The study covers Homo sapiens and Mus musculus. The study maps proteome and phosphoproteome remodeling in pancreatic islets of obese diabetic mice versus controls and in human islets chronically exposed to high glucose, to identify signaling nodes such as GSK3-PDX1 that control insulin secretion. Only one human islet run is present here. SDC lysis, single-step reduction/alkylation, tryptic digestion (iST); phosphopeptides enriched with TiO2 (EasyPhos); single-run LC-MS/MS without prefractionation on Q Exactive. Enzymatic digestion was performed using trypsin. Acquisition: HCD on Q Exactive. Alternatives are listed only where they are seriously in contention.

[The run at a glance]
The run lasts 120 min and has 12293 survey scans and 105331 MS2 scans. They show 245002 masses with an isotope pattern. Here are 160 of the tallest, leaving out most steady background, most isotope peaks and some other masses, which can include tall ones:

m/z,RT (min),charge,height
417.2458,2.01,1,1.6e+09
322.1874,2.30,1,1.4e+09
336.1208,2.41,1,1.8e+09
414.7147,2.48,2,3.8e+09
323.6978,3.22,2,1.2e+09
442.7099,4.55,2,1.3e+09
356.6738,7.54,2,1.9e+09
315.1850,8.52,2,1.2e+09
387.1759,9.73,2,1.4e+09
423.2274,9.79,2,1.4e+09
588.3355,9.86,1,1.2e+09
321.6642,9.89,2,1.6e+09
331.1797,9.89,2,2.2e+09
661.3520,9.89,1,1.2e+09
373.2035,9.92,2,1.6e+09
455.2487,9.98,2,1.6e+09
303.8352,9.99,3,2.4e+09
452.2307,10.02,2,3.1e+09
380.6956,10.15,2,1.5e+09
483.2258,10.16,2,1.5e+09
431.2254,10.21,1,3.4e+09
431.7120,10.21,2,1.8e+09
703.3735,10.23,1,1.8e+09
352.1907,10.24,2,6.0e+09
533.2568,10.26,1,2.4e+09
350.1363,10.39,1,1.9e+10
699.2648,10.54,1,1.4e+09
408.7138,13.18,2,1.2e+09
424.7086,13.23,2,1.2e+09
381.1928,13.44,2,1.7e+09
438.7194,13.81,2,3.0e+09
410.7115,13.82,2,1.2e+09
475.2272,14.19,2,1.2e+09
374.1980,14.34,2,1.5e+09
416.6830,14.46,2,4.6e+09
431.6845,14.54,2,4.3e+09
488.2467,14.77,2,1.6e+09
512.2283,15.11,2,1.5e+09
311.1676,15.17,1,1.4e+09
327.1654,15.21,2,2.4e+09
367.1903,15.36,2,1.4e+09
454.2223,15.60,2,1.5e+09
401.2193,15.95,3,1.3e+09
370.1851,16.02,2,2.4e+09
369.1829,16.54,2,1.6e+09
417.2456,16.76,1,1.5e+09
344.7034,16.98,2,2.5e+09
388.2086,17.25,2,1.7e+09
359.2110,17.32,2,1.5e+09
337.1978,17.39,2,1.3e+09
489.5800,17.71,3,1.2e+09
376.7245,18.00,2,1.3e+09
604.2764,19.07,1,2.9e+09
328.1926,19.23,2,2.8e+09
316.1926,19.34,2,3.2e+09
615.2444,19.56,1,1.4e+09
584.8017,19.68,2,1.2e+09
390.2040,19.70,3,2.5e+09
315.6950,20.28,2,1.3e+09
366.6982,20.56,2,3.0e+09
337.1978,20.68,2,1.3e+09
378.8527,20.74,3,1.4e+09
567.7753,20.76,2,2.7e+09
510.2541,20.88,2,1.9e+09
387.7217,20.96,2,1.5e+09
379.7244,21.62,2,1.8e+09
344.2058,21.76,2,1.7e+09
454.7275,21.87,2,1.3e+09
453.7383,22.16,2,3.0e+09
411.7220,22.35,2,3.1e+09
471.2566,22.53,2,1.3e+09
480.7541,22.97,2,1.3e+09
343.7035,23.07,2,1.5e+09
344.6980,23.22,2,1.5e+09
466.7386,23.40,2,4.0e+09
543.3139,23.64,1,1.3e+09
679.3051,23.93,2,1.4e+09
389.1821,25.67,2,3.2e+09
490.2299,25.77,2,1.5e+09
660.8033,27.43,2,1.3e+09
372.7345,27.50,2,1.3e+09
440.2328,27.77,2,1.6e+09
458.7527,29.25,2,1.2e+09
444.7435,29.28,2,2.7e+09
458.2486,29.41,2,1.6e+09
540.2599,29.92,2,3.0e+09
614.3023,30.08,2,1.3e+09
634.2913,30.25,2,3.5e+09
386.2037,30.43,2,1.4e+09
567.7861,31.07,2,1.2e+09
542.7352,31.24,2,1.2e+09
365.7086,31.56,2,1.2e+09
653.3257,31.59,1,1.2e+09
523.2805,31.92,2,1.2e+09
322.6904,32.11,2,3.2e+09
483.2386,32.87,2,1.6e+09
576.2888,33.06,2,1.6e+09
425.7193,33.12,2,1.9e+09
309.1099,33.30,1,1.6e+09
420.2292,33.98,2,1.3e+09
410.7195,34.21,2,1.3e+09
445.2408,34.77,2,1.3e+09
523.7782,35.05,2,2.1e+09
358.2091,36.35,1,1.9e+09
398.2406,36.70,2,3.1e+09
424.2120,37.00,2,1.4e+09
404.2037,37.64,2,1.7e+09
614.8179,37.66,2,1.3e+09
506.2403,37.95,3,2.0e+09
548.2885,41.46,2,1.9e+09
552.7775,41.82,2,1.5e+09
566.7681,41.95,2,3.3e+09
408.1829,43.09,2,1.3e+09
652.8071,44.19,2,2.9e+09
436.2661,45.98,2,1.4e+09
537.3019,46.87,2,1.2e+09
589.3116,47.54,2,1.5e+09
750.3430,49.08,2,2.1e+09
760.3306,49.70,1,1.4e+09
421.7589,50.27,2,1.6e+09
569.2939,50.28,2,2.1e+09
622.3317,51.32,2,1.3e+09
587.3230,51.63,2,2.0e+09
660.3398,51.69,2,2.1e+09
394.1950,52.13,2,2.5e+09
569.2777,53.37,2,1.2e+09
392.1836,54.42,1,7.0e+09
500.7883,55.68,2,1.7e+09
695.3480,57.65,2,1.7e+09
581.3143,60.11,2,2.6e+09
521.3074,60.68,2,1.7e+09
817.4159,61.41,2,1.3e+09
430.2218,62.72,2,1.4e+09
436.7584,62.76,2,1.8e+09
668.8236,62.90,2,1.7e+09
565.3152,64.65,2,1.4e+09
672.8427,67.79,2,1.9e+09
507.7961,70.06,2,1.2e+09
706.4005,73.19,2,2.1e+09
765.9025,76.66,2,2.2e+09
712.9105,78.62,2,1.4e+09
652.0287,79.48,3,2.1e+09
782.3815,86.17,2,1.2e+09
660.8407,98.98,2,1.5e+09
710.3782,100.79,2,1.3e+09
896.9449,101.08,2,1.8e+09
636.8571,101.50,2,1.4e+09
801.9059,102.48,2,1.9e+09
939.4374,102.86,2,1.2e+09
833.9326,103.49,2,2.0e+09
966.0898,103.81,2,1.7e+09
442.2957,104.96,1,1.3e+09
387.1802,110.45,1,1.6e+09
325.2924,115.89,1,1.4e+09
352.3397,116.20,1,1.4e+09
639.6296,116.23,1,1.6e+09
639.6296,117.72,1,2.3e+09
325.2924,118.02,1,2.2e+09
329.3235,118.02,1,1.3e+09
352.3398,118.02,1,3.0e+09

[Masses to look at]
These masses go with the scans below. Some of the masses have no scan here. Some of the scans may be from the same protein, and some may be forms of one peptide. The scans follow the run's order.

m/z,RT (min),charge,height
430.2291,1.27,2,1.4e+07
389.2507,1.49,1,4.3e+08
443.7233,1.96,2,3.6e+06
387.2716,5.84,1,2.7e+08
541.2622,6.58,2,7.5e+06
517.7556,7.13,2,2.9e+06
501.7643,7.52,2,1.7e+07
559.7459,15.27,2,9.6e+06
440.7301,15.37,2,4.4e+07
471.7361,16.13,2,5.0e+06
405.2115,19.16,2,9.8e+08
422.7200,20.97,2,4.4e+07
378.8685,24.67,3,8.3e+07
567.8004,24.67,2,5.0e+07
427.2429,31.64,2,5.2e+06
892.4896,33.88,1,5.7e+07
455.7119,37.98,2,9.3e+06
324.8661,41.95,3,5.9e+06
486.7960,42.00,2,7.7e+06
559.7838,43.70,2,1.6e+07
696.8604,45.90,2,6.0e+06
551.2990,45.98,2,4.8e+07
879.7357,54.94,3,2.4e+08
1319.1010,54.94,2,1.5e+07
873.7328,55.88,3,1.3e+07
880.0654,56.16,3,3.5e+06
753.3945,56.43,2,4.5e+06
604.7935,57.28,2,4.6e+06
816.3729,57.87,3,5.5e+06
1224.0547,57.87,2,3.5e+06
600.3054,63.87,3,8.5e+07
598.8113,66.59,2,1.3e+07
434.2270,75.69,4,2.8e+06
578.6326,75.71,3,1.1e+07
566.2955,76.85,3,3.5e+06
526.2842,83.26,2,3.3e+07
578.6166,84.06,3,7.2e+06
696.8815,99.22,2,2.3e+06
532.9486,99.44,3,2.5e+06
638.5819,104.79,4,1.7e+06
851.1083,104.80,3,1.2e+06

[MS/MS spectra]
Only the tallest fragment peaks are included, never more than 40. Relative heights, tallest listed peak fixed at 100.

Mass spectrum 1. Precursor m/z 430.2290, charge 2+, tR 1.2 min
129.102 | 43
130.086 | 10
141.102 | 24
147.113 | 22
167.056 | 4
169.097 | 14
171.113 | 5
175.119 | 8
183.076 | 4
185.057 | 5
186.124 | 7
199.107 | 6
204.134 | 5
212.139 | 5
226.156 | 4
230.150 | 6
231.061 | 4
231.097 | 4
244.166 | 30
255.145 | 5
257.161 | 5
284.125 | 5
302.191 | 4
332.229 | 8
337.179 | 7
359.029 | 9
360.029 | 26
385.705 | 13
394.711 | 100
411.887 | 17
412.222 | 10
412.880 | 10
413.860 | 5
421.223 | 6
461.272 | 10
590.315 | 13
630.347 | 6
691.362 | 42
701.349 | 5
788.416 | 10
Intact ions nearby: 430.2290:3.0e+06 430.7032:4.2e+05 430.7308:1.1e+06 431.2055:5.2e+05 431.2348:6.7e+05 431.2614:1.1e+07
Hits:
  APTEEGKK: 99%
Fragment assignments: y1-H2O 129.102, y1-NH3 130.086, a2 141.102, y1 147.113, b2 169.097, internal PT-CO 171.113, internal GK 186.124, internal PT 199.107, internal TE 231.097, y3 332.229, y6-H2O++ 337.179, y7-H2O++ 385.705, y7++ 394.711, precursor-H2O++ 421.223, y4 461.272, y5 590.315, y6 691.362, y7 788.416

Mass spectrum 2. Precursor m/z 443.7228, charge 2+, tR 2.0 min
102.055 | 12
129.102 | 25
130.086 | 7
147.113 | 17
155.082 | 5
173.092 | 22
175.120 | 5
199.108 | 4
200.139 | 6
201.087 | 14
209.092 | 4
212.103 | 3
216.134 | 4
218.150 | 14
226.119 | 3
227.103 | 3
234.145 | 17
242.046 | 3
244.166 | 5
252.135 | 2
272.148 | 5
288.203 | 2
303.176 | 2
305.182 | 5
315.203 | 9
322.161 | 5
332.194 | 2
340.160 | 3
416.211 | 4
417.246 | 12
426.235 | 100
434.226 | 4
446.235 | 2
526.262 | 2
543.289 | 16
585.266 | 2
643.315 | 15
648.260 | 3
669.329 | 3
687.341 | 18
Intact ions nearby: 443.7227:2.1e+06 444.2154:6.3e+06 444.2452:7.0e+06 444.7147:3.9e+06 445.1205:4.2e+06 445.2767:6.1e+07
Hits:
  KDPNAEGR: 90%
Fragment assignments: immonium E 102.055, y1 175.120, a2 216.134, b2-H2O 226.119, b2-NH3 227.103, y6++ 322.161, b5 526.262, y6 643.315
Likely interfering peptide: AEGSPNQGK (2+, m/z 444.22): y1 147.113, b2 201.087, y3 332.194, y4 446.235, y5 543.289, y7 687.341

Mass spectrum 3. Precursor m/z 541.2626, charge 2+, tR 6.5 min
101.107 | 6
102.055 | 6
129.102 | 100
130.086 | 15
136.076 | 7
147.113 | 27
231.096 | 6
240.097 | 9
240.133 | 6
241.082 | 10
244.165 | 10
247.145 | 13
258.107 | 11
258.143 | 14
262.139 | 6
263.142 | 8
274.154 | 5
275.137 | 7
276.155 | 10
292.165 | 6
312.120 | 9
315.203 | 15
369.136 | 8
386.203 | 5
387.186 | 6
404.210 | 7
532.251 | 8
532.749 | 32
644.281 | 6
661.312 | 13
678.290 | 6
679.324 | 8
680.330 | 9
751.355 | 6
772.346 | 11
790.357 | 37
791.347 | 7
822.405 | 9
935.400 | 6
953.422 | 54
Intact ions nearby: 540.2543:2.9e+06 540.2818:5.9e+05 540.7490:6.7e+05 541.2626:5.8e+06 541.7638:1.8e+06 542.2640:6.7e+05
Hits:
  KYEQEQEK: 99%
Fragment assignments: a1 101.107, immonium E 102.055, y1-H2O 129.102, y1-NH3 130.086, immonium Y 136.076, y1 147.113, internal EQ-H2O 240.097, internal EQ 258.107, y2-H2O 258.143, b2-H2O 274.154, b4++ 275.137, y2 276.155, b2 292.165, y3-H2O 386.203, y3-NH3 387.186, y3 404.210, precursor-H2O++ 532.251, precursor-NH3++ 532.749, y5-NH3 644.281, y5 661.312, y6-H2O 772.346, y6 790.357, b7 935.400, y7 953.422

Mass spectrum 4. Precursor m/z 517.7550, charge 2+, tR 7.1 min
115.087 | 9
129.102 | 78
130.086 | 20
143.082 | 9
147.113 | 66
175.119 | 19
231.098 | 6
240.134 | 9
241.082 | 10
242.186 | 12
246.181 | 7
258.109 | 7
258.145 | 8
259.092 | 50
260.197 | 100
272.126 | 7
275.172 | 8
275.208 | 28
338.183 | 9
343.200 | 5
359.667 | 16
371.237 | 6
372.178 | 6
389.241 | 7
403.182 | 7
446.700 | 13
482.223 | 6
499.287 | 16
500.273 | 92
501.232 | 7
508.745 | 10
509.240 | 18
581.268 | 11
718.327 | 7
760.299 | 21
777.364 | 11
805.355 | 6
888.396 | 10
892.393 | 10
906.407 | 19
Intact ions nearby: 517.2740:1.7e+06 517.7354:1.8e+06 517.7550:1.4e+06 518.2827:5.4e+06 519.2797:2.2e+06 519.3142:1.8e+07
Hits: no reliable match

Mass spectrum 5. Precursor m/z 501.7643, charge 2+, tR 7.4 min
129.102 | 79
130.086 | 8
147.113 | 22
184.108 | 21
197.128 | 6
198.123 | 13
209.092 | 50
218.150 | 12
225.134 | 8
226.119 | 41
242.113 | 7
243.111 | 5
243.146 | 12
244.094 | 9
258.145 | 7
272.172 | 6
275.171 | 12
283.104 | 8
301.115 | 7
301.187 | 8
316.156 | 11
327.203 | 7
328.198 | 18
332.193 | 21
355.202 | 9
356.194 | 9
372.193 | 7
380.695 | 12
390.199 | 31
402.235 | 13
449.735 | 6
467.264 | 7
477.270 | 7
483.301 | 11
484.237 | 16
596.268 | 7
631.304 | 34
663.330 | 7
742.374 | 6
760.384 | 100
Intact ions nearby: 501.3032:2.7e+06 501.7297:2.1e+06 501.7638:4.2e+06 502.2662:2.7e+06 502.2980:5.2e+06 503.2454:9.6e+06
Hits:
  NKPGEGSSVK: 90%
Fragment assignments: y1-H2O 129.102, y1-NH3 130.086, y1 147.113, b2-H2O 225.134, b2-NH3 226.119, b2 243.146, internal GEG 244.094, y8++ 380.695, y4-H2O 402.235, y5 477.270, y7 663.330, y8-H2O 742.374, y8 760.384

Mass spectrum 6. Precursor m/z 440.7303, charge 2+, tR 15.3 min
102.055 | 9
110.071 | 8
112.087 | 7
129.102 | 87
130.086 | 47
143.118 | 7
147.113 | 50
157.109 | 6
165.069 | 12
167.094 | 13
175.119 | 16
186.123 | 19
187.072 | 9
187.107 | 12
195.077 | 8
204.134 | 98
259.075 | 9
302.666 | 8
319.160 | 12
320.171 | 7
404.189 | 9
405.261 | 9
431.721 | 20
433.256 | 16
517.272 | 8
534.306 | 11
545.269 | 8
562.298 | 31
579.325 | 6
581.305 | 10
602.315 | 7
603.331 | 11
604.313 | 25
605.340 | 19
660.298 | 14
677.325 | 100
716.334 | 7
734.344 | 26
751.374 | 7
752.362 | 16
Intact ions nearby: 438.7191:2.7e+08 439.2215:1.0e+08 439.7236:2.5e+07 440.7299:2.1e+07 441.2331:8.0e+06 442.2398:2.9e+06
Hits:
  RYLEN[Deamidated]GK: 99%
Fragment assignments: immonium E 102.055, immonium R-NH3 112.087, y1-H2O 129.102, y1-NH3 130.086, y1 147.113, y2-H2O 186.123, y2-NH3 187.107, y2 204.134, y3 319.160, b2 320.171, a3 405.261, precursor-H2O++ 431.721, b3 433.256, a4 534.306, b4-NH3 545.269, b4 562.298, b5-NH3 660.298, b5 677.325, b6-H2O 716.334, b6 734.344

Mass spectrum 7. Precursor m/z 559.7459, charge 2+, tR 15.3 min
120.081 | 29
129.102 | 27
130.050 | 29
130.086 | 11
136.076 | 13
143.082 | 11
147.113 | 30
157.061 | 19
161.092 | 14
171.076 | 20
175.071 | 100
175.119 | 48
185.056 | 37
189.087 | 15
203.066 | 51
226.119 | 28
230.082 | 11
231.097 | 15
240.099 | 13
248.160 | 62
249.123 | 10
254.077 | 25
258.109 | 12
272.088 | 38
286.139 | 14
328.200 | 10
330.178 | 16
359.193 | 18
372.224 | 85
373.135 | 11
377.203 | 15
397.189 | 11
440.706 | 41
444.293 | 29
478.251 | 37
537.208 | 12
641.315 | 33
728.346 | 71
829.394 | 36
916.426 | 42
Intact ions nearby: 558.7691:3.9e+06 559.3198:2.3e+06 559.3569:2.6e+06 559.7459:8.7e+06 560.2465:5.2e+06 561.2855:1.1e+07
Hits:
  DSSTSYTETK: 99%
Fragment assignments: y1-H2O 129.102, y1-NH3 130.086, immonium Y 136.076, y1 147.113, internal ST-CO 161.092, internal ST-H2O 171.076, a2 175.071, b2-H2O 185.056, internal ST 189.087, b2 203.066, internal TE 231.097, y2 248.160, b3-H2O 272.088, y3-H2O 359.193, b4-H2O 373.135, y3 377.203, y4 478.251, y5 641.315, y6 728.346, y7 829.394, y8 916.426

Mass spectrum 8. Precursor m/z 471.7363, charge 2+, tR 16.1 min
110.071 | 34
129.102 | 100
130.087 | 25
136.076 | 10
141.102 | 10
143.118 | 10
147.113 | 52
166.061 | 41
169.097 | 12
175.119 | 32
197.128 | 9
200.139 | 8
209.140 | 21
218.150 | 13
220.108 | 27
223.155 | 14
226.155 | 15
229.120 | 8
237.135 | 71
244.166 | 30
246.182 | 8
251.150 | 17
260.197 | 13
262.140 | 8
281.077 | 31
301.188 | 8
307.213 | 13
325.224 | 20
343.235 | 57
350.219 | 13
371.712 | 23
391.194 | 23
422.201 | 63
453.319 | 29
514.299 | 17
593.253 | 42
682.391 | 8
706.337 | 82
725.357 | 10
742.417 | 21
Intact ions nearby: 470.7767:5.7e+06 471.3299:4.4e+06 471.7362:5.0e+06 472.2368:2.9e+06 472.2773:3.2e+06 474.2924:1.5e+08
Hits:
  VHLSDSER: 99%
Fragment assignments: immonium H 110.071, y1 175.119, a2 209.140, b2 237.135, b3 350.219, y3 391.194, y7++ 422.201, y5 593.253, y6 706.337

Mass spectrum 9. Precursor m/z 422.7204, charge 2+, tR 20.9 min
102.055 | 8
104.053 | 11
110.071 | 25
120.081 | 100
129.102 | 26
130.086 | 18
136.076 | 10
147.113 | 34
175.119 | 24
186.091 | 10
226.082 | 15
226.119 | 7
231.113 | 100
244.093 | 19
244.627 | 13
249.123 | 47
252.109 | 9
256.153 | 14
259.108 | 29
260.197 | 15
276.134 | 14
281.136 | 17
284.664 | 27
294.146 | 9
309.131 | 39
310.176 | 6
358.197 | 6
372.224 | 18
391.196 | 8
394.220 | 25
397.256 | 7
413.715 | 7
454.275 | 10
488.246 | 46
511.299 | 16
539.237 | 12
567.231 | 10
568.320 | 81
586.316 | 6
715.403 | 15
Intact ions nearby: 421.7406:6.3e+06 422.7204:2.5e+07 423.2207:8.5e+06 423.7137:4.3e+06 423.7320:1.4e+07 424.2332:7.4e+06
Hits:
  EFGGGHIK: 99%
Fragment assignments: a1 102.055, immonium H 110.071, immonium F 120.081, y1-H2O 129.102, y1-NH3 130.086, y1 147.113, a2 249.123, internal GGH 252.109, y5++ 256.153, b2-H2O 259.108, y2 260.197, y6++ 284.664, internal GGGH 309.131, y7++ 358.197, y3 397.256, precursor-H2O++ 413.715, y4 454.275, y5 511.299, b6-H2O 567.231, y6 568.320

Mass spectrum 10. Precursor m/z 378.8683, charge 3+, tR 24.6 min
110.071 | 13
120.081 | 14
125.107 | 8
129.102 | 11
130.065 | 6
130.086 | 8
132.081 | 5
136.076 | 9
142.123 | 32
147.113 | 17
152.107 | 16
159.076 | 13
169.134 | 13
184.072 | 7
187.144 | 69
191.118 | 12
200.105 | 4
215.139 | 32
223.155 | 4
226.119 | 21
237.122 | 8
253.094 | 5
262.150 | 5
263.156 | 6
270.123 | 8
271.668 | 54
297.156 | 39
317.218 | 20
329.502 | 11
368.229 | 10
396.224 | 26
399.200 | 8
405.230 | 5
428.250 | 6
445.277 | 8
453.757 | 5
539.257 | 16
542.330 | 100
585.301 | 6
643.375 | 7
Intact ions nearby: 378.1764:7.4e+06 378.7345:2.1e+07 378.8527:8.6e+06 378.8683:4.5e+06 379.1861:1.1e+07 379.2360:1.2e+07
Hits:
  NNPPTIVHDK: 90%
Fragment assignments: immonium H 110.071, y1-H2O 129.102, y1-NH3 130.086, y1 147.113, y3++ 200.105, y7-H2O++ 396.224, y3 399.200, y7++ 405.230, y8++ 453.757

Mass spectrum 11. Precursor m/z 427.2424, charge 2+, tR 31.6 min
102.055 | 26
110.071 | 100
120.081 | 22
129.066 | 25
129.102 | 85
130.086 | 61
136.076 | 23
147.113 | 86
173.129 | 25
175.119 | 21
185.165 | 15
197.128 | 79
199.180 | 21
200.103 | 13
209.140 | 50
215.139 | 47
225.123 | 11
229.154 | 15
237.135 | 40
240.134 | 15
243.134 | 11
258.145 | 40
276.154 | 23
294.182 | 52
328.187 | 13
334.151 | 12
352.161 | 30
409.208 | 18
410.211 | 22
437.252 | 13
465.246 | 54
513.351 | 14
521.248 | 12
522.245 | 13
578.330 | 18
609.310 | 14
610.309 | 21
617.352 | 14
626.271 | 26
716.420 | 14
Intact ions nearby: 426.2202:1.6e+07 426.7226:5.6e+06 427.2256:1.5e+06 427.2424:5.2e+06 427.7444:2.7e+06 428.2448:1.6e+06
Hits:
  VVEHLEK: 30%
  HLDVIEK: 30%
  something unlisted: 40%
More than one sequence is compatible with the scan.
Fragment assignments under the best match: immonium E 102.055, immonium H 110.071, y1-H2O 129.102, y1-NH3 130.086, y1 147.113, y2-H2O 258.145, y2 276.154, b3 328.187, a4 437.252, b4 465.246, b5 578.330

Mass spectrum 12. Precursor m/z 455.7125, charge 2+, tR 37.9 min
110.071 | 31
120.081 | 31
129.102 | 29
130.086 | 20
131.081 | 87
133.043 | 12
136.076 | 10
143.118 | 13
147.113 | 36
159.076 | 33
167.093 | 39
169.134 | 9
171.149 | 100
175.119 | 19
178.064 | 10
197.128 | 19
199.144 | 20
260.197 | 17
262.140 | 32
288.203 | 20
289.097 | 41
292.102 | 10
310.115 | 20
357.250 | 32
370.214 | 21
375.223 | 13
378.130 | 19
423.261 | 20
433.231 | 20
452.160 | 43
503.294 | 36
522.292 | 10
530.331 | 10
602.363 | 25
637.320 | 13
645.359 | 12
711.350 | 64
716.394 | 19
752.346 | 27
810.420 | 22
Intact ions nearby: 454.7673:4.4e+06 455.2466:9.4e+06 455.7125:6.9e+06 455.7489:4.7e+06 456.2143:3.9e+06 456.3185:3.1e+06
Hits:
  SADDFIDK: 99%
Fragment assignments: immonium F 120.081, y1-H2O 129.102, y1-NH3 130.086, a2 131.081, y1 147.113, b2 159.076, y2 262.140, y3 375.223, internal DDF 378.130, y4 522.292, y5 637.320, y6 752.346

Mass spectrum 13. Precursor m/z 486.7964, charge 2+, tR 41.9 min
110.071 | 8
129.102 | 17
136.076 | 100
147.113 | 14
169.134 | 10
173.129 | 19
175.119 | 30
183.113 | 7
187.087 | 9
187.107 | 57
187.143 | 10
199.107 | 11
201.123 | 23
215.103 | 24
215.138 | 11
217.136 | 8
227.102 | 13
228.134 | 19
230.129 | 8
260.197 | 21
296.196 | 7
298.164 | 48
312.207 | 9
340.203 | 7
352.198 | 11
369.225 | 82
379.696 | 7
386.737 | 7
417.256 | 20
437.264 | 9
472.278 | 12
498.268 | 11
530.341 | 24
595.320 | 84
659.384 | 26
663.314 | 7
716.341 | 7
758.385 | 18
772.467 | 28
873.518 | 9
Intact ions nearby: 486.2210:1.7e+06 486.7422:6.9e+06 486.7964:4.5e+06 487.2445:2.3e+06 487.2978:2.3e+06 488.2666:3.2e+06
Hits:
  TVIELKNR: 90%
  VTIELKNR: 5%
Two adjacent residues could be the other way round.
Fragment assignments under the best match: a2 173.129, y1 175.119, b2-H2O 183.113, b2 201.123, b3-H2O 296.196, y6++ 386.737, y3 417.256, y4 530.341, y5 659.384, y6 772.467
Likely interfering peptide: DVYPEPPR (2+, m/z 486.74): b2 215.103, y3 369.225, y4 498.268, y5 595.320, y6 758.385

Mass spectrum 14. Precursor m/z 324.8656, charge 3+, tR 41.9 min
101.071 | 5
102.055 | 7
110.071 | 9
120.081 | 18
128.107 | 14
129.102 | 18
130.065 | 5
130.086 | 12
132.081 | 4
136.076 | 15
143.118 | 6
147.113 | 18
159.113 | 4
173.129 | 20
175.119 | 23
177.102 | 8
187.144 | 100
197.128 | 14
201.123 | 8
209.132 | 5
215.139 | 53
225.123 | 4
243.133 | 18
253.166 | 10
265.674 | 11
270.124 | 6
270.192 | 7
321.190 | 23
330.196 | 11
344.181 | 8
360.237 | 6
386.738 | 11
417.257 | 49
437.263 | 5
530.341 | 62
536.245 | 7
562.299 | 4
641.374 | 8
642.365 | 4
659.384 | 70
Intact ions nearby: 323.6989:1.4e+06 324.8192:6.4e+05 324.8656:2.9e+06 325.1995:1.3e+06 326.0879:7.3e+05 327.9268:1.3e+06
Same neutral mass as scan 13, at another charge and at about the same time. Shared peaks include scan 13's b2, y1, y3, y4, y5 and y6++.
Hits:
  TVIELKNR: 99%
Fragment assignments: immonium E 102.055, a2 173.129, y1 175.119, b2 201.123, y3++ 209.132, internal IE-CO 215.139, internal IE-H2O 225.123, internal IE 243.133, y4++ 265.674, y5-H2O++ 321.190, y5++ 330.196, y6++ 386.738, y3 417.257, y4 530.341, y5-H2O 641.374, y5 659.384

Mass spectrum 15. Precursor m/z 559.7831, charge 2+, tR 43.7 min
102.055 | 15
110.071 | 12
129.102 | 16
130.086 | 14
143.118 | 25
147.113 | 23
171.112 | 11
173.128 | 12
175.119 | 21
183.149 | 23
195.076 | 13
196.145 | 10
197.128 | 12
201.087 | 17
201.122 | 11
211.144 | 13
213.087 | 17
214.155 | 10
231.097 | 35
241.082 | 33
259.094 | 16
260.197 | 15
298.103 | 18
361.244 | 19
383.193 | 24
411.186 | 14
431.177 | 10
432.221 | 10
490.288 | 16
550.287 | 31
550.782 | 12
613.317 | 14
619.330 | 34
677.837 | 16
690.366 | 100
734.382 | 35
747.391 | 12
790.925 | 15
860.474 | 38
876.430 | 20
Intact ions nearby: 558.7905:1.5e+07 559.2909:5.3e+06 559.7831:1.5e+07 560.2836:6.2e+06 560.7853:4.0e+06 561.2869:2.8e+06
Hits:
  EEGLAEETLK: 99%
Fragment assignments: a1 102.055, y1-H2O 129.102, y1-NH3 130.086, internal GL-CO 143.118, y1 147.113, internal GL 171.112, internal AE 201.087, a2 231.097, b2-H2O 241.082, b2 259.094, y2 260.197, b3-H2O 298.103, y3 361.244, b4-H2O 411.186, internal AEET 431.177, y4 490.288, precursor-H2O++ 550.782, y5 619.330, y6 690.366, y8 860.474

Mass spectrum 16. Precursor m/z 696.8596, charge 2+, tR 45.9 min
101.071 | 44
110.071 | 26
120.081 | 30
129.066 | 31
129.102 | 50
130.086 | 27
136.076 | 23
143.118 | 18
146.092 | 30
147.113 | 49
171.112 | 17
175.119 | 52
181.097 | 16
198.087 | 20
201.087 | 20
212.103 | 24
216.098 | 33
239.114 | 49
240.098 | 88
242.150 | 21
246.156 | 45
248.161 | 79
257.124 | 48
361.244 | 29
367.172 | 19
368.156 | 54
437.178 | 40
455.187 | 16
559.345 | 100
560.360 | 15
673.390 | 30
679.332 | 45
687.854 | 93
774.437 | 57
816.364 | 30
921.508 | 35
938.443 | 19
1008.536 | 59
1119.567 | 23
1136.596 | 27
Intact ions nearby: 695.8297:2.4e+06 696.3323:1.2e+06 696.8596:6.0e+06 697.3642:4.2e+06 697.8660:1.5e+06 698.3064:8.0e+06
Hits:
  QQQSFTNPTLTK: 99%
Fragment assignments: a1 101.071, immonium F 120.081, y1-H2O 129.102, y1-NH3 130.086, y1 147.113, internal QS-H2O 198.087, internal NP 212.103, internal QS 216.098, b2-H2O 239.114, b2-NH3 240.098, y2 248.161, b2 257.124, y3 361.244, b3-H2O 367.172, b3-NH3 368.156, b4-NH3 455.187, y5 559.345, y6 673.390, precursor-H2O++ 687.854, y7 774.437, b7-H2O 816.364, y8 921.508, y9 1008.536, y10-NH3 1119.567, y10 1136.596

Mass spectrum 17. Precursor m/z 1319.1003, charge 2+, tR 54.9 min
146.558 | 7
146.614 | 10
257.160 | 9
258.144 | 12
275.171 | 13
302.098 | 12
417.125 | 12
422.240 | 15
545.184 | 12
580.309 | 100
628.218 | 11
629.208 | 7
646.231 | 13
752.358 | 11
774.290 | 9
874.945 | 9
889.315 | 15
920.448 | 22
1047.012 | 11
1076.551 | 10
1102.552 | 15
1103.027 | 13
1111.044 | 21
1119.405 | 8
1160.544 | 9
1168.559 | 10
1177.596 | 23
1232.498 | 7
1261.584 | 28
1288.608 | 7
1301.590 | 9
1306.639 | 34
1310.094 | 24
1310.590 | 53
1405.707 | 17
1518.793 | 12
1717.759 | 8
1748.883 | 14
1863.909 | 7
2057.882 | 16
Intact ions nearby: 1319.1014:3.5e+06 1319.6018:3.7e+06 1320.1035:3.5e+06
Hits:
  DGEDQTQDTELVETRPAGDGTFQK: 99%
Fragment assignments: y2-H2O 257.160, y2-NH3 258.144, y2 275.171, b3 302.098, b4 417.125, y3 422.240, b5 545.184, y5 580.309, b6-H2O 628.218, b6-NH3 629.208, b6 646.231, y7 752.358, b7 774.290, y16++ 874.945, b8 889.315, y9 920.448, y19++ 1047.012, y10 1076.551, y20++ 1111.044, b10 1119.405, y21++ 1168.559, y11 1177.596, b11 1232.498, y23++ 1261.584, y12 1306.639, precursor-H2O++ 1310.094, precursor-NH3++ 1310.590, y13 1405.707, y14 1518.793, b15 1717.759, y16 1748.883, y17 1863.909, b19 2057.882

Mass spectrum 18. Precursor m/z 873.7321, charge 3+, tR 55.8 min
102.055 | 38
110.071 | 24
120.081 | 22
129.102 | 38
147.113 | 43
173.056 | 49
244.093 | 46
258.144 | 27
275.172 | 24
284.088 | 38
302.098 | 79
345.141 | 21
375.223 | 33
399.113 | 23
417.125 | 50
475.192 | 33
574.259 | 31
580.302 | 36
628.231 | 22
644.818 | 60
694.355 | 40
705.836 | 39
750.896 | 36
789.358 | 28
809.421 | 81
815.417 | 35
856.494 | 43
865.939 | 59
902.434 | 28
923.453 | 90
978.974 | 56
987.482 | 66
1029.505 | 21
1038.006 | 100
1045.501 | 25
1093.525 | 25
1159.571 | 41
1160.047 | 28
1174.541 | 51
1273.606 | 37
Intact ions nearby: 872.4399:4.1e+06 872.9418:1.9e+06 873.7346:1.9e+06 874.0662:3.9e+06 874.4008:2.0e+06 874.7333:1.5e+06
Relative to scan 17, this peptide measures about 18.01 Da lighter. Recurring here: scan 17's b3, b4 and y2. Shifted by that mass, divided by the ion's charge: that scan's y9 to 902.434, y16++ to 865.939, y19++ to 1038.006.
Hits:
  DGEDQTQDTELVETRPAGD[Dehydrated]GTFQK: 75%
  something unlisted: 25%
Fragment assignments: immonium E 102.055, immonium F 120.081, y1-H2O 129.102, y1 147.113, b2 173.056, internal DQ 244.093, y2-NH3 258.144, y2 275.172, b3-H2O 284.088, b3 302.098, internal DQT 345.141, b4-H2O 399.113, b4 417.125, y12++ 644.818, y13++ 694.355, y14++ 750.896, y15++ 815.417, y16++ 865.939, y9 902.434, y17++ 923.453, y18-NH3++ 978.974, y18++ 987.482, y19++ 1038.006, y20-NH3++ 1093.525

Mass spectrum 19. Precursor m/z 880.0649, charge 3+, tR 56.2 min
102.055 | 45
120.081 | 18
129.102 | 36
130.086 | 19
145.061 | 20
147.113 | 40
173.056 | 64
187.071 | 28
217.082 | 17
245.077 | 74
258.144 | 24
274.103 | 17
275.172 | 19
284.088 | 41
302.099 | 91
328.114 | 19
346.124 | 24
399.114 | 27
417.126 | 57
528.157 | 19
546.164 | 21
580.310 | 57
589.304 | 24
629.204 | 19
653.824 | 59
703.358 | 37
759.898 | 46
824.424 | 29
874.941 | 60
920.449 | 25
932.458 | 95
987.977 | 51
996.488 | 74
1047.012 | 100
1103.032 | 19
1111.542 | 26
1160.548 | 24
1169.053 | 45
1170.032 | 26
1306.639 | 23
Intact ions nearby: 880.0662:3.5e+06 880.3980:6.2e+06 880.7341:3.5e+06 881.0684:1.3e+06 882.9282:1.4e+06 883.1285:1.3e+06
Compared with scan 17, the neutral mass is about 0.99 Da heavier. Recurring here: that scan's b3, b4, y2, y5, y9, y12, y16++ and y19++. Moved by the same mass, divided by the ion's charge: scan 17's b5 to 546.164, y20++ to 1111.542, y21++ to 1169.053.
Hits:
  DGEDQ[Deamidated]TQDTELVETRPAGDGTFQK: 99%
Fragment assignments: immonium E 102.055, immonium F 120.081, y1-H2O 129.102, y1-NH3 130.086, a2 145.061, y1 147.113, b2 173.056, internal GE 187.071, internal DT 217.082, internal ED 245.077, y2-NH3 258.144, a3 274.103, y2 275.172, b3-H2O 284.088, b3 302.099, internal DQ[Deamidated]T-H2O 328.114, internal DQ[Deamidated]T 346.124, b4-H2O 399.114, b4 417.126, b5-H2O 528.157, b5 546.164, y5 580.310, y11++ 589.304, b6-H2O 629.204, y12++ 653.824, y13++ 703.358, y14++ 759.898, y15++ 824.424, y16++ 874.941, y9 920.449, y17++ 932.458, y18-NH3++ 987.977, y18++ 996.488, y19++ 1047.012, y20++ 1111.542, y21++ 1169.053, y12 1306.639

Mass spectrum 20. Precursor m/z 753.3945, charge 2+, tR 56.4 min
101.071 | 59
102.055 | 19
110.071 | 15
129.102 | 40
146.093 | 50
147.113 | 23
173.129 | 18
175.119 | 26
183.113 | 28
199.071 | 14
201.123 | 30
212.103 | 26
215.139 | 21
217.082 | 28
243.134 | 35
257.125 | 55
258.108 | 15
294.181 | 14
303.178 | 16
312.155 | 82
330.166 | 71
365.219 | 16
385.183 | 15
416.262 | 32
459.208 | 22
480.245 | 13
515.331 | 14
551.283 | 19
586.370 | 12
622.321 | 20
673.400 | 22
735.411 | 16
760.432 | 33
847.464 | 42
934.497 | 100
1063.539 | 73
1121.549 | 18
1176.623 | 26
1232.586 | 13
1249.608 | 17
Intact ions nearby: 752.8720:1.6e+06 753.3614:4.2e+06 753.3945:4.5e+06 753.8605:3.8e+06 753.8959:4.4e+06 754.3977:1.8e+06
Hits:
  ISELESSSSAVLQR: 99%
Fragment assignments: immonium Q 101.071, immonium E 102.055, a2 173.129, y1 175.119, b2-H2O 183.113, internal SE-H2O 199.071, b2 201.123, internal EL-CO 215.139, internal SE 217.082, internal EL 243.134, y2 303.178, b3-H2O 312.155, b3 330.166, y3 416.262, internal SELE 459.208, y4 515.331, y5 586.370, y6 673.400, y7 760.432, y8 847.464, y9 934.497, y10 1063.539, y11 1176.623

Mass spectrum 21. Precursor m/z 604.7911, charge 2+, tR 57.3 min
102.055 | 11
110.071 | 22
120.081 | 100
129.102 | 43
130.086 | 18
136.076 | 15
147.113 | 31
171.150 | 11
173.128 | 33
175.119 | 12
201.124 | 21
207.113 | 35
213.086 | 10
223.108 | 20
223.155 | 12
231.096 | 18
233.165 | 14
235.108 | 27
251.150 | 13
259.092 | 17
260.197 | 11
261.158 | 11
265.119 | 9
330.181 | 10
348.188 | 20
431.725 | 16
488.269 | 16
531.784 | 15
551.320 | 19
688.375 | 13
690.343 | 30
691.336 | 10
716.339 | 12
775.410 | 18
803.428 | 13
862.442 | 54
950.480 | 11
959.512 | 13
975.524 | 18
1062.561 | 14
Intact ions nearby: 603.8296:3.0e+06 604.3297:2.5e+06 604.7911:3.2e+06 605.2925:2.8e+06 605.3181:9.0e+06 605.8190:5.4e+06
Hits:
  EEFINDISGGK: 99%
Fragment assignments: a1 102.055, immonium F 120.081, y1-H2O 129.102, y1-NH3 130.086, y1 147.113, a2 231.096, b2 259.092, y3 261.158, y4-H2O 330.181, y4 348.188, y7 690.343, y8 803.428

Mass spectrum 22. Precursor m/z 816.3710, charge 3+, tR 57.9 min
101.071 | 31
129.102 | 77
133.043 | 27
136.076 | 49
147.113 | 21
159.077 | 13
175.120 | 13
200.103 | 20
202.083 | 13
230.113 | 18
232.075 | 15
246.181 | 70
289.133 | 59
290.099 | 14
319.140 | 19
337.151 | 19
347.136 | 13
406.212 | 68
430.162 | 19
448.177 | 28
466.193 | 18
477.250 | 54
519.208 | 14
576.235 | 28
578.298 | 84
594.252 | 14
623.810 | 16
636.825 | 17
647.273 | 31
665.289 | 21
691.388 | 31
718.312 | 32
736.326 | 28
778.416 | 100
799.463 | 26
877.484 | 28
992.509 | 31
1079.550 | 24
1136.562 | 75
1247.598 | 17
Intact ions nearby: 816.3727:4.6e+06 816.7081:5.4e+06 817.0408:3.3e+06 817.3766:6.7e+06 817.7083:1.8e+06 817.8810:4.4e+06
Hits:
  GGSYTQAASSDSAQGSDVSLTAC[Carbamidomethyl]KV: 99%
Fragment assignments: immonium Q 101.071, immonium C(cam) 133.043, immonium Y 136.076, internal AS 159.077, internal QA 200.103, b3 202.083, internal TQ 230.113, internal AC[Carbamidomethyl] 232.075, y2 246.181, internal C[Carbamidomethyl]K 289.133, internal SSD 290.099, b4-H2O 347.136, y3 406.212, b5 466.193, y4 477.250, y5 578.298, b6 594.252, y12-H2O++ 623.810, b7-H2O 647.273, b7 665.289, y6 691.388, b8-H2O 718.312, b8 736.326, y7 778.416, y8 877.484, y9 992.509, y10 1079.550, y11 1136.562, y12-NH3 1247.598

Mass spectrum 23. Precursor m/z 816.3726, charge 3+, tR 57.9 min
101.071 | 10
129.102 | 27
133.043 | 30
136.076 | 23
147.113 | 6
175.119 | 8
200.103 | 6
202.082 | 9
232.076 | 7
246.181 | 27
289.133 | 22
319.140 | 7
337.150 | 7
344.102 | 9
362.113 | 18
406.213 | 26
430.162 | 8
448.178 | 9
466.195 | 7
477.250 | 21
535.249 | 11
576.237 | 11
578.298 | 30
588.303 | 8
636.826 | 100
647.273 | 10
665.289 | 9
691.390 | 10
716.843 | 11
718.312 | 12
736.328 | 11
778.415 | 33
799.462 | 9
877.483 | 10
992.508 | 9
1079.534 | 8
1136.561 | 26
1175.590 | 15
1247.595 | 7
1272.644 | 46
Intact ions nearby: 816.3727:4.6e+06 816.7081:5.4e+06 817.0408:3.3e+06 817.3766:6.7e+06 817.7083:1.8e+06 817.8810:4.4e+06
Same precursor as scan 22 and at about the same time. Shared peaks include that scan's y3, y4, y5, y7, y8, y9, y10 and y11.
Hits:
  GGSYTQAASSDSAQGSDVSLTAC[Carbamidomethyl]KV: 99%
Fragment assignments: immonium Q 101.071, immonium C(cam) 133.043, immonium Y 136.076, internal QA 200.103, b3 202.082, internal AC[Carbamidomethyl] 232.076, y2 246.181, internal C[Carbamidomethyl]K 289.133, y3 406.213, b5 466.195, y4 477.250, b6-H2O 576.237, y5 578.298, b7 665.289, b8-H2O 718.312, b8 736.328, y7 778.415, y8 877.483, y9 992.508, y10 1079.534, y11 1136.561, y12-NH3 1247.595

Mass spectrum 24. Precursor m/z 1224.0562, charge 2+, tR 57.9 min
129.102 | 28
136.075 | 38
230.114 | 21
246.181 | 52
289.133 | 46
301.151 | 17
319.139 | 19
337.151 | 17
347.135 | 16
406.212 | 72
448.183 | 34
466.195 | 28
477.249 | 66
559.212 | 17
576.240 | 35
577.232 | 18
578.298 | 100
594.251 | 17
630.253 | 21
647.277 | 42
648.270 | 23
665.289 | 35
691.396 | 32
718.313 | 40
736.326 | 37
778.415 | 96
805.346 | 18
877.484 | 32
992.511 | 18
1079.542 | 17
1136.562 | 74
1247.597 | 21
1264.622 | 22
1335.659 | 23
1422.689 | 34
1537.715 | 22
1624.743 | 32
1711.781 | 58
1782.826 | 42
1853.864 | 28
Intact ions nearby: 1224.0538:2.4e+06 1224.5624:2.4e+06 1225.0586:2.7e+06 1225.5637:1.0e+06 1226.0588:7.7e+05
The same neutral mass as scan 23, in a different charge state and at about the same time. Shared peaks include that scan's y3, y4, y5, y7, y8, y9, y10 and y11.
Hits:
  GGSYTQAASSDSAQGSDVSLTAC[Carbamidomethyl]KV: 99%
Fragment assignments: immonium Y 136.075, internal TQ 230.114, y2 246.181, internal C[Carbamidomethyl]K 289.133, internal TQA 301.151, b4-H2O 347.135, y3 406.212, b5-H2O 448.183, b5 466.195, y4 477.249, b6-H2O 576.240, y5 578.298, b6 594.251, b7-H2O 647.277, b7 665.289, b8-H2O 718.313, b8 736.326, y7 778.415, b9-H2O 805.346, y8 877.484, y9 992.511, y10 1079.542, y11 1136.562, y12-NH3 1247.597, y12 1264.622, y13 1335.659, y14 1422.689, y15 1537.715, y16 1624.743, y17 1711.781, y18 1782.826, y19 1853.864

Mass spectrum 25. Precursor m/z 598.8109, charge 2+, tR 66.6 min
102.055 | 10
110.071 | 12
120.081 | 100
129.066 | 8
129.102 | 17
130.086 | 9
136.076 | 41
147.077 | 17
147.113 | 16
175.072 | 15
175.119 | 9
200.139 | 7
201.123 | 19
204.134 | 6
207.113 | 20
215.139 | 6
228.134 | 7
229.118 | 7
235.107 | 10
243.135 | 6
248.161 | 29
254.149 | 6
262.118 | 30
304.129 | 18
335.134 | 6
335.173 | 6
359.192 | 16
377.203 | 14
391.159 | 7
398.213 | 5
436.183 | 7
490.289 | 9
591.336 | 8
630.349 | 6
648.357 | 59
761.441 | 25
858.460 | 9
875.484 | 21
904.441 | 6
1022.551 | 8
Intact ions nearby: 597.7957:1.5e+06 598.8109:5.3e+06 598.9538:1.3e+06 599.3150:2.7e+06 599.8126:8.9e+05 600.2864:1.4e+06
Hits:
  SSFNLGTIETK: 99%
Fragment assignments: immonium E 102.055, immonium F 120.081, y1-H2O 129.102, y1-NH3 130.086, a2 147.077, y1 147.113, b2 175.072, internal NL-CO 200.139, internal SF-CO 207.113, internal TI 215.139, internal NL 228.134, internal SF 235.107, internal IE 243.135, y2 248.161, internal FN 262.118, b3-H2O 304.129, y3-H2O 359.192, y3 377.203, b4 436.183, y4 490.289, y5 591.336, y6-H2O 630.349, y6 648.357, y7 761.441, y8-NH3 858.460, y8 875.484, y9 1022.551

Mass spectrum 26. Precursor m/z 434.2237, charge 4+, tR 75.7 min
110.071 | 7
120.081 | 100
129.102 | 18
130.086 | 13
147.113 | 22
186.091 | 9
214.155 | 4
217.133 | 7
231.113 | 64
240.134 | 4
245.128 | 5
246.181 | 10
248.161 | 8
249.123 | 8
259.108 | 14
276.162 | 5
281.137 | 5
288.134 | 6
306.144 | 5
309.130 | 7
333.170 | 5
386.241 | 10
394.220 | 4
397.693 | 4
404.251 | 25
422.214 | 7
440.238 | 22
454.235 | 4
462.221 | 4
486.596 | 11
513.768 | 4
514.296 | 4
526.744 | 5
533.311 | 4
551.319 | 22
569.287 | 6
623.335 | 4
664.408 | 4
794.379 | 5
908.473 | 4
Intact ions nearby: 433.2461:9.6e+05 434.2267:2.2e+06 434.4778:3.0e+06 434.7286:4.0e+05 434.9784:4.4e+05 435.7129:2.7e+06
Hits:
  EFGGGHIKDELFGTVK: 90%
Fragment assignments: immonium H 110.071, immonium F 120.081, y1-H2O 129.102, y1-NH3 130.086, y1 147.113, y2 246.181, a2 249.123, b2-H2O 259.108, y5++ 276.162, a3 306.144, internal GGGH 309.130, y4-H2O 386.241, y4 404.251, b9-H2O++ 462.221, y14+++ 486.596, b10-H2O++ 526.744, y5-H2O 533.311, y5 551.319, y6 664.408, y8 908.473

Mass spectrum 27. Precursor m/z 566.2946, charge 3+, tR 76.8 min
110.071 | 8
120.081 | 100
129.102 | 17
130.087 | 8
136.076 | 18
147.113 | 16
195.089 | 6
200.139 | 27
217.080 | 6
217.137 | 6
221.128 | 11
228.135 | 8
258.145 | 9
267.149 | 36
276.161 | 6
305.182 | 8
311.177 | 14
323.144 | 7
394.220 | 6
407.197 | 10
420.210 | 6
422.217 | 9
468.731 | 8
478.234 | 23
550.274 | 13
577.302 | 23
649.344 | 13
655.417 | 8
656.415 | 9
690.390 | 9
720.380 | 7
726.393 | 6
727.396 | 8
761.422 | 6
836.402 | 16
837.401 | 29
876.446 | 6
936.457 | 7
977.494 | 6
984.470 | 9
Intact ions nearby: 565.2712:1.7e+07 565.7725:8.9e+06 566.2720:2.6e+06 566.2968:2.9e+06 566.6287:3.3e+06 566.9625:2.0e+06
Hits:
  [Carbamidomethyl]-GLGHQVATDALVAMEK: 65%
  GLGH[Carbamidomethyl]QVATDALVAMEK: 5%
  something unlisted: 30%
Same sequence; the site is what is uncertain.
Fragment assignments under the best match: immonium H 110.071, y1-H2O 129.102, y1-NH3 130.087, y1 147.113, internal GH 195.089, a2 200.139, internal TD 217.080, b2 228.135, y2-H2O 258.145, b3-H2O 267.149, internal GHQ 323.144, a4 394.220, y3 407.197, b4 422.217, b9++ 468.731, y4 478.234, b5 550.274, y5 577.302, b6 649.344, y6 690.390, b7 720.380, y7 761.422, y8 876.446, b9 936.457, y9 977.494

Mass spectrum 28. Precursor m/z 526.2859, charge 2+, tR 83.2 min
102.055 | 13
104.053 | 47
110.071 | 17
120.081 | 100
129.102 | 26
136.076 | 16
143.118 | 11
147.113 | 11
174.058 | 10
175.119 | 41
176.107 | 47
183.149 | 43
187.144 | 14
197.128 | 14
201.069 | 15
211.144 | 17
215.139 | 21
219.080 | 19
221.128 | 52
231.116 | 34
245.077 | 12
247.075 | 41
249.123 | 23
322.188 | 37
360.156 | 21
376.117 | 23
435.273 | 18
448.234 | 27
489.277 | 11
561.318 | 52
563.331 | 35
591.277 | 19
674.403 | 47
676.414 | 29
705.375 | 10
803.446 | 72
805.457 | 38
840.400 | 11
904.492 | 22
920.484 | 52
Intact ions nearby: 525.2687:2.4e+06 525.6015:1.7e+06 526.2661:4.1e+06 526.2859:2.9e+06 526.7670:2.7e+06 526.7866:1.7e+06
Hits:
  FTEILC[Carbamidomethyl]LR: 99%
Fragment assignments: immonium E 102.055, immonium F 120.081, y1 175.119, a2 221.128, b2-H2O 231.116, b2 249.123, b3-H2O 360.156, y3 448.234, y4 561.318, y5 674.403, y6 803.446, y7 904.492
Likely interfering peptide: MDELQLFR (2+, m/z 526.26): b2 247.075, y2 322.188, b3 376.117, y3 435.273, y4 563.331, y5 676.414, y6 805.457, y7 920.484

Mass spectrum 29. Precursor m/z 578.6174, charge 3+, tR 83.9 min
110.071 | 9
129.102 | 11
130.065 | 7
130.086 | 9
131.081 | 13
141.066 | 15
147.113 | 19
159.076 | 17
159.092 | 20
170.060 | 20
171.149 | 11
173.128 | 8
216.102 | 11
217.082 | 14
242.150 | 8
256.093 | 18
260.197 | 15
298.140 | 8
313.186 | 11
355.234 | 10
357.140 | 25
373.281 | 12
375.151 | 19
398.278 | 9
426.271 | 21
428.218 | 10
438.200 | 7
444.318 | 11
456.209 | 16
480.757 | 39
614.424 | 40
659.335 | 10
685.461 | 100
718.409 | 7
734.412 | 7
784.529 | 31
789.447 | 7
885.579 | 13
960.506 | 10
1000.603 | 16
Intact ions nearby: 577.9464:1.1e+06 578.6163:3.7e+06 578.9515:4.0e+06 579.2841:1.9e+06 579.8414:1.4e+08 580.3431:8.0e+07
Hits:
  WETPYMHALAAAASSK: 90%
Fragment assignments: immonium H 110.071, y1-H2O 129.102, y1-NH3 130.086, y1 147.113, immonium W 159.092, y13++ 659.335, y8 718.409, y9 789.447

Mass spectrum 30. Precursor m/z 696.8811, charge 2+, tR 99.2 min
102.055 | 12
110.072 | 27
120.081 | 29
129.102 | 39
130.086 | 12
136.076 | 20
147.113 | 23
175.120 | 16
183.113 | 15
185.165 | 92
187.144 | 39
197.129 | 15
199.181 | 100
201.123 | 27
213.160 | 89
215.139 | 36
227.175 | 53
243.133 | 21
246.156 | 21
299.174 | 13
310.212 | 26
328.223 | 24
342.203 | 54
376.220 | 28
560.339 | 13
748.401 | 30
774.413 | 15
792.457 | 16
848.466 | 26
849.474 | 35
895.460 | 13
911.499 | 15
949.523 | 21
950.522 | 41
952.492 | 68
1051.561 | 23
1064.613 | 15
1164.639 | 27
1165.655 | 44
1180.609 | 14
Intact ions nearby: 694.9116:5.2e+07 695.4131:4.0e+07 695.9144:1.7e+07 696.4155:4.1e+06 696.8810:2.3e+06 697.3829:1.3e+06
Hits:
  VLEVGFGMAIAASK: 99%
Fragment assignments: immonium E 102.055, immonium F 120.081, y1-H2O 129.102, y1-NH3 130.086, y1 147.113, a2 185.165, b2 213.160, b3 342.203, y4 376.220, y6 560.339, y8 748.401, y10 952.492, y11 1051.561, y12 1180.609

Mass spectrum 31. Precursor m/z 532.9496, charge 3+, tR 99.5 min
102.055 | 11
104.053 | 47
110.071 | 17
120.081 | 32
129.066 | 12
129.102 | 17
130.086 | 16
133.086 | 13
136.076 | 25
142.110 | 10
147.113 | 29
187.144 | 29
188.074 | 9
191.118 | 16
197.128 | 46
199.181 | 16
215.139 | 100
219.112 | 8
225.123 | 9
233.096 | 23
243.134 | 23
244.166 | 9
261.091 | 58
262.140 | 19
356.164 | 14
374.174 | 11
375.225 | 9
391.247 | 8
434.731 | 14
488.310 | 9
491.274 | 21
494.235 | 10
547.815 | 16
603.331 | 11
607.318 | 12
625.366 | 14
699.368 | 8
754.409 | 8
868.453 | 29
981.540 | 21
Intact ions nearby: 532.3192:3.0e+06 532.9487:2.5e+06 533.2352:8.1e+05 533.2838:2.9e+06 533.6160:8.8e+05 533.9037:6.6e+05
Hits:
  EIMEILNEHLLDK: 99%
Fragment assignments: a1 102.055, immonium M 104.053, immonium H 110.071, y1-H2O 129.102, y1-NH3 130.086, y1 147.113, a2 215.139, b2-H2O 225.123, internal ME-CO 233.096, b2 243.134, internal ME 261.091, y2 262.140, b3-H2O 356.164, b3 374.174, y3 375.225, y7++ 434.731, y4 488.310, y8++ 491.274, internal LNEH 494.235, y9++ 547.815, y10-H2O++ 603.331, y5 625.366, y6 754.409, y7 868.453, y8 981.540

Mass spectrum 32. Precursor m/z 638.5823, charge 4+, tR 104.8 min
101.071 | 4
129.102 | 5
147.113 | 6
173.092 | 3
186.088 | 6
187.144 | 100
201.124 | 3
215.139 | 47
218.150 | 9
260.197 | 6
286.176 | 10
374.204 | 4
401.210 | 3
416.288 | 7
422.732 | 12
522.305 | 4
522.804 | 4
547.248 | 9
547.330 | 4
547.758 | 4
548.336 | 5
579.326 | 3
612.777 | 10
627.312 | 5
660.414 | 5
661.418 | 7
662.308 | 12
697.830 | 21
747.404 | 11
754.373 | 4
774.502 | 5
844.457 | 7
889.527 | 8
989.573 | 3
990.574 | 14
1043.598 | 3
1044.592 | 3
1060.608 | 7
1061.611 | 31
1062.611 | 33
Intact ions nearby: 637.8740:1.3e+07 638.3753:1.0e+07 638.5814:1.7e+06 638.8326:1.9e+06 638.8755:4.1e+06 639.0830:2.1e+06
Hits:
  GDLSGHFEHLMVALVTPPAVFDAK: 90%
Fragment assignments: y1-H2O 129.102, y1 147.113, y2-NH3 201.124, y2 218.150, y7++ 374.204, y8++ 422.732, y11++ 579.326, b11++ 612.777, internal PPAVFD 627.312, b12++ 662.308, b13++ 697.830, y7 747.404, b14++ 754.373, y8 844.457

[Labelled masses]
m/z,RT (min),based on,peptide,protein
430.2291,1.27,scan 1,APTEEGKK,DAP3
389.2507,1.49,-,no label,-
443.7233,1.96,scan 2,KDPNAEGR,ASCC1
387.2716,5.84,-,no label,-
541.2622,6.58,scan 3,KYEQEQEK,MTIF2
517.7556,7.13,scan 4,no label,-
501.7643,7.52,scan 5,NKPGEGSSVK,AKAP7
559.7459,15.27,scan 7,DSSTSYTETK,ACIN1
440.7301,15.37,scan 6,RYLEN[Deamidated]GK,HLA-A (or a close relative)
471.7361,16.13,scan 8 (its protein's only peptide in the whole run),VHLSDSER,SDC2 (rests on one peptide)
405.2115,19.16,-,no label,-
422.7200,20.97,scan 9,EFGGGHIK,TWF2 (or a close relative)
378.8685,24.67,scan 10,NNPPTIVHDK,TOM1
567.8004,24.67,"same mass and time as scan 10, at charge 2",NNPPTIVHDK,TOM1
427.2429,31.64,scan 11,VVEHLEK (only a guess),-
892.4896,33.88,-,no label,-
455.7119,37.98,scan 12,SADDFIDK,NCKAP1
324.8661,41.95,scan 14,TVIELKNR,Cd47
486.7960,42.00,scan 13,TVIELKNR,Cd47
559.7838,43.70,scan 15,EEGLAEETLK,WASHC4
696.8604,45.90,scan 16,QQQSFTNPTLTK,PEX13
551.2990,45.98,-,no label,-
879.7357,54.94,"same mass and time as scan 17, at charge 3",DGEDQTQDTELVETRPAGDGTFQK,HLA-A (or a close relative)
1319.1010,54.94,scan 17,DGEDQTQDTELVETRPAGDGTFQK,HLA-A (or a close relative)
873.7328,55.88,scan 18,DGEDQTQDTELVETRPAGD[Dehydrated]GTFQK (uncertain),"HLA-A (or a close relative), if the peptide is right"
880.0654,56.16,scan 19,DGEDQ[Deamidated]TQDTELVETRPAGDGTFQK,HLA-A (or a close relative)
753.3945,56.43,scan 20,ISELESSSSAVLQR,AKAP7
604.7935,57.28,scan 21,EEFINDISGGK,ASCC1
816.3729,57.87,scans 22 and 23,GGSYTQAASSDSAQGSDVSLTAC[Carbamidomethyl]KV,HLA-A
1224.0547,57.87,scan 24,GGSYTQAASSDSAQGSDVSLTAC[Carbamidomethyl]KV,HLA-A
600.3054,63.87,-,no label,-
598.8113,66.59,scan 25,SSFNLGTIETK,NUP153
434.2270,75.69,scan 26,EFGGGHIKDELFGTVK,TWF2
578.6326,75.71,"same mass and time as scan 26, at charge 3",EFGGGHIKDELFGTVK,TWF2
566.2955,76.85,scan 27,[Carbamidomethyl]-GLGHQVATDALVAMEK (uncertain),"RTCB, if the peptide is right"
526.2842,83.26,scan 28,FTEILC[Carbamidomethyl]LR,ANXA3
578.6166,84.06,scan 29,WETPYMHALAAAASSK,GAMT
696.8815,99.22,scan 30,VLEVGFGMAIAASK,GAMT
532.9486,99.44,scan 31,EIMEILNEHLLDK,WASHC4
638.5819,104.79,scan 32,GDLSGHFEHLMVALVTPPAVFDAK,ANXA3
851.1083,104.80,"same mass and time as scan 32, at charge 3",GDLSGHFEHLMVALVTPPAVFDAK,ANXA3

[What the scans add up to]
- Scans 2 and 21: 2 peptides of Activating signal cointegrator 1 complex subunit 1 (ASCC1, Q8N9N2). These scans cover residues 233-243 and 315-322 of its 400 residues.
- Scans 5 and 20: 2 peptides of A-kinase anchor protein 7 isoforms alpha and beta (AKAP7, O43687). These scans cover residues 16-29 and 79-88 of its 104 residues.
- Scans 6, 17, 19, 22, 23 and 24: 3 peptides of HLA class I histocompatibility antigen, A alpha chain (HLA-A, P04439). These scans cover residues 194-200, 244-267 and 341-365 of its 365 residues. 2 of the peptides could also come from a close relative. Scan 18 may belong here too.
- Scans 9 and 26: 2 peptides of Twinfilin-2 (TWF2, Q6IBS0). These scans cover residues 111-126 of its 349 residues. 1 of the peptides could also come from a close relative.
- Scans 15 and 31: 2 peptides of WASH complex subunit 4 (WASHC4, Q2M389). These scans cover residues 663-675 and 959-968 of its 1173 residues.
- Scans 28 and 32: 2 peptides of Annexin A3 (ANXA3, P12429). These scans cover residues 74-97 and 197-204 of its 323 residues.
- Scans 29 and 30: 2 peptides of Guanidinoacetate N-methyltransferase (GAMT, Q14353). These scans cover residues 45-60 and 64-77 of its 236 residues.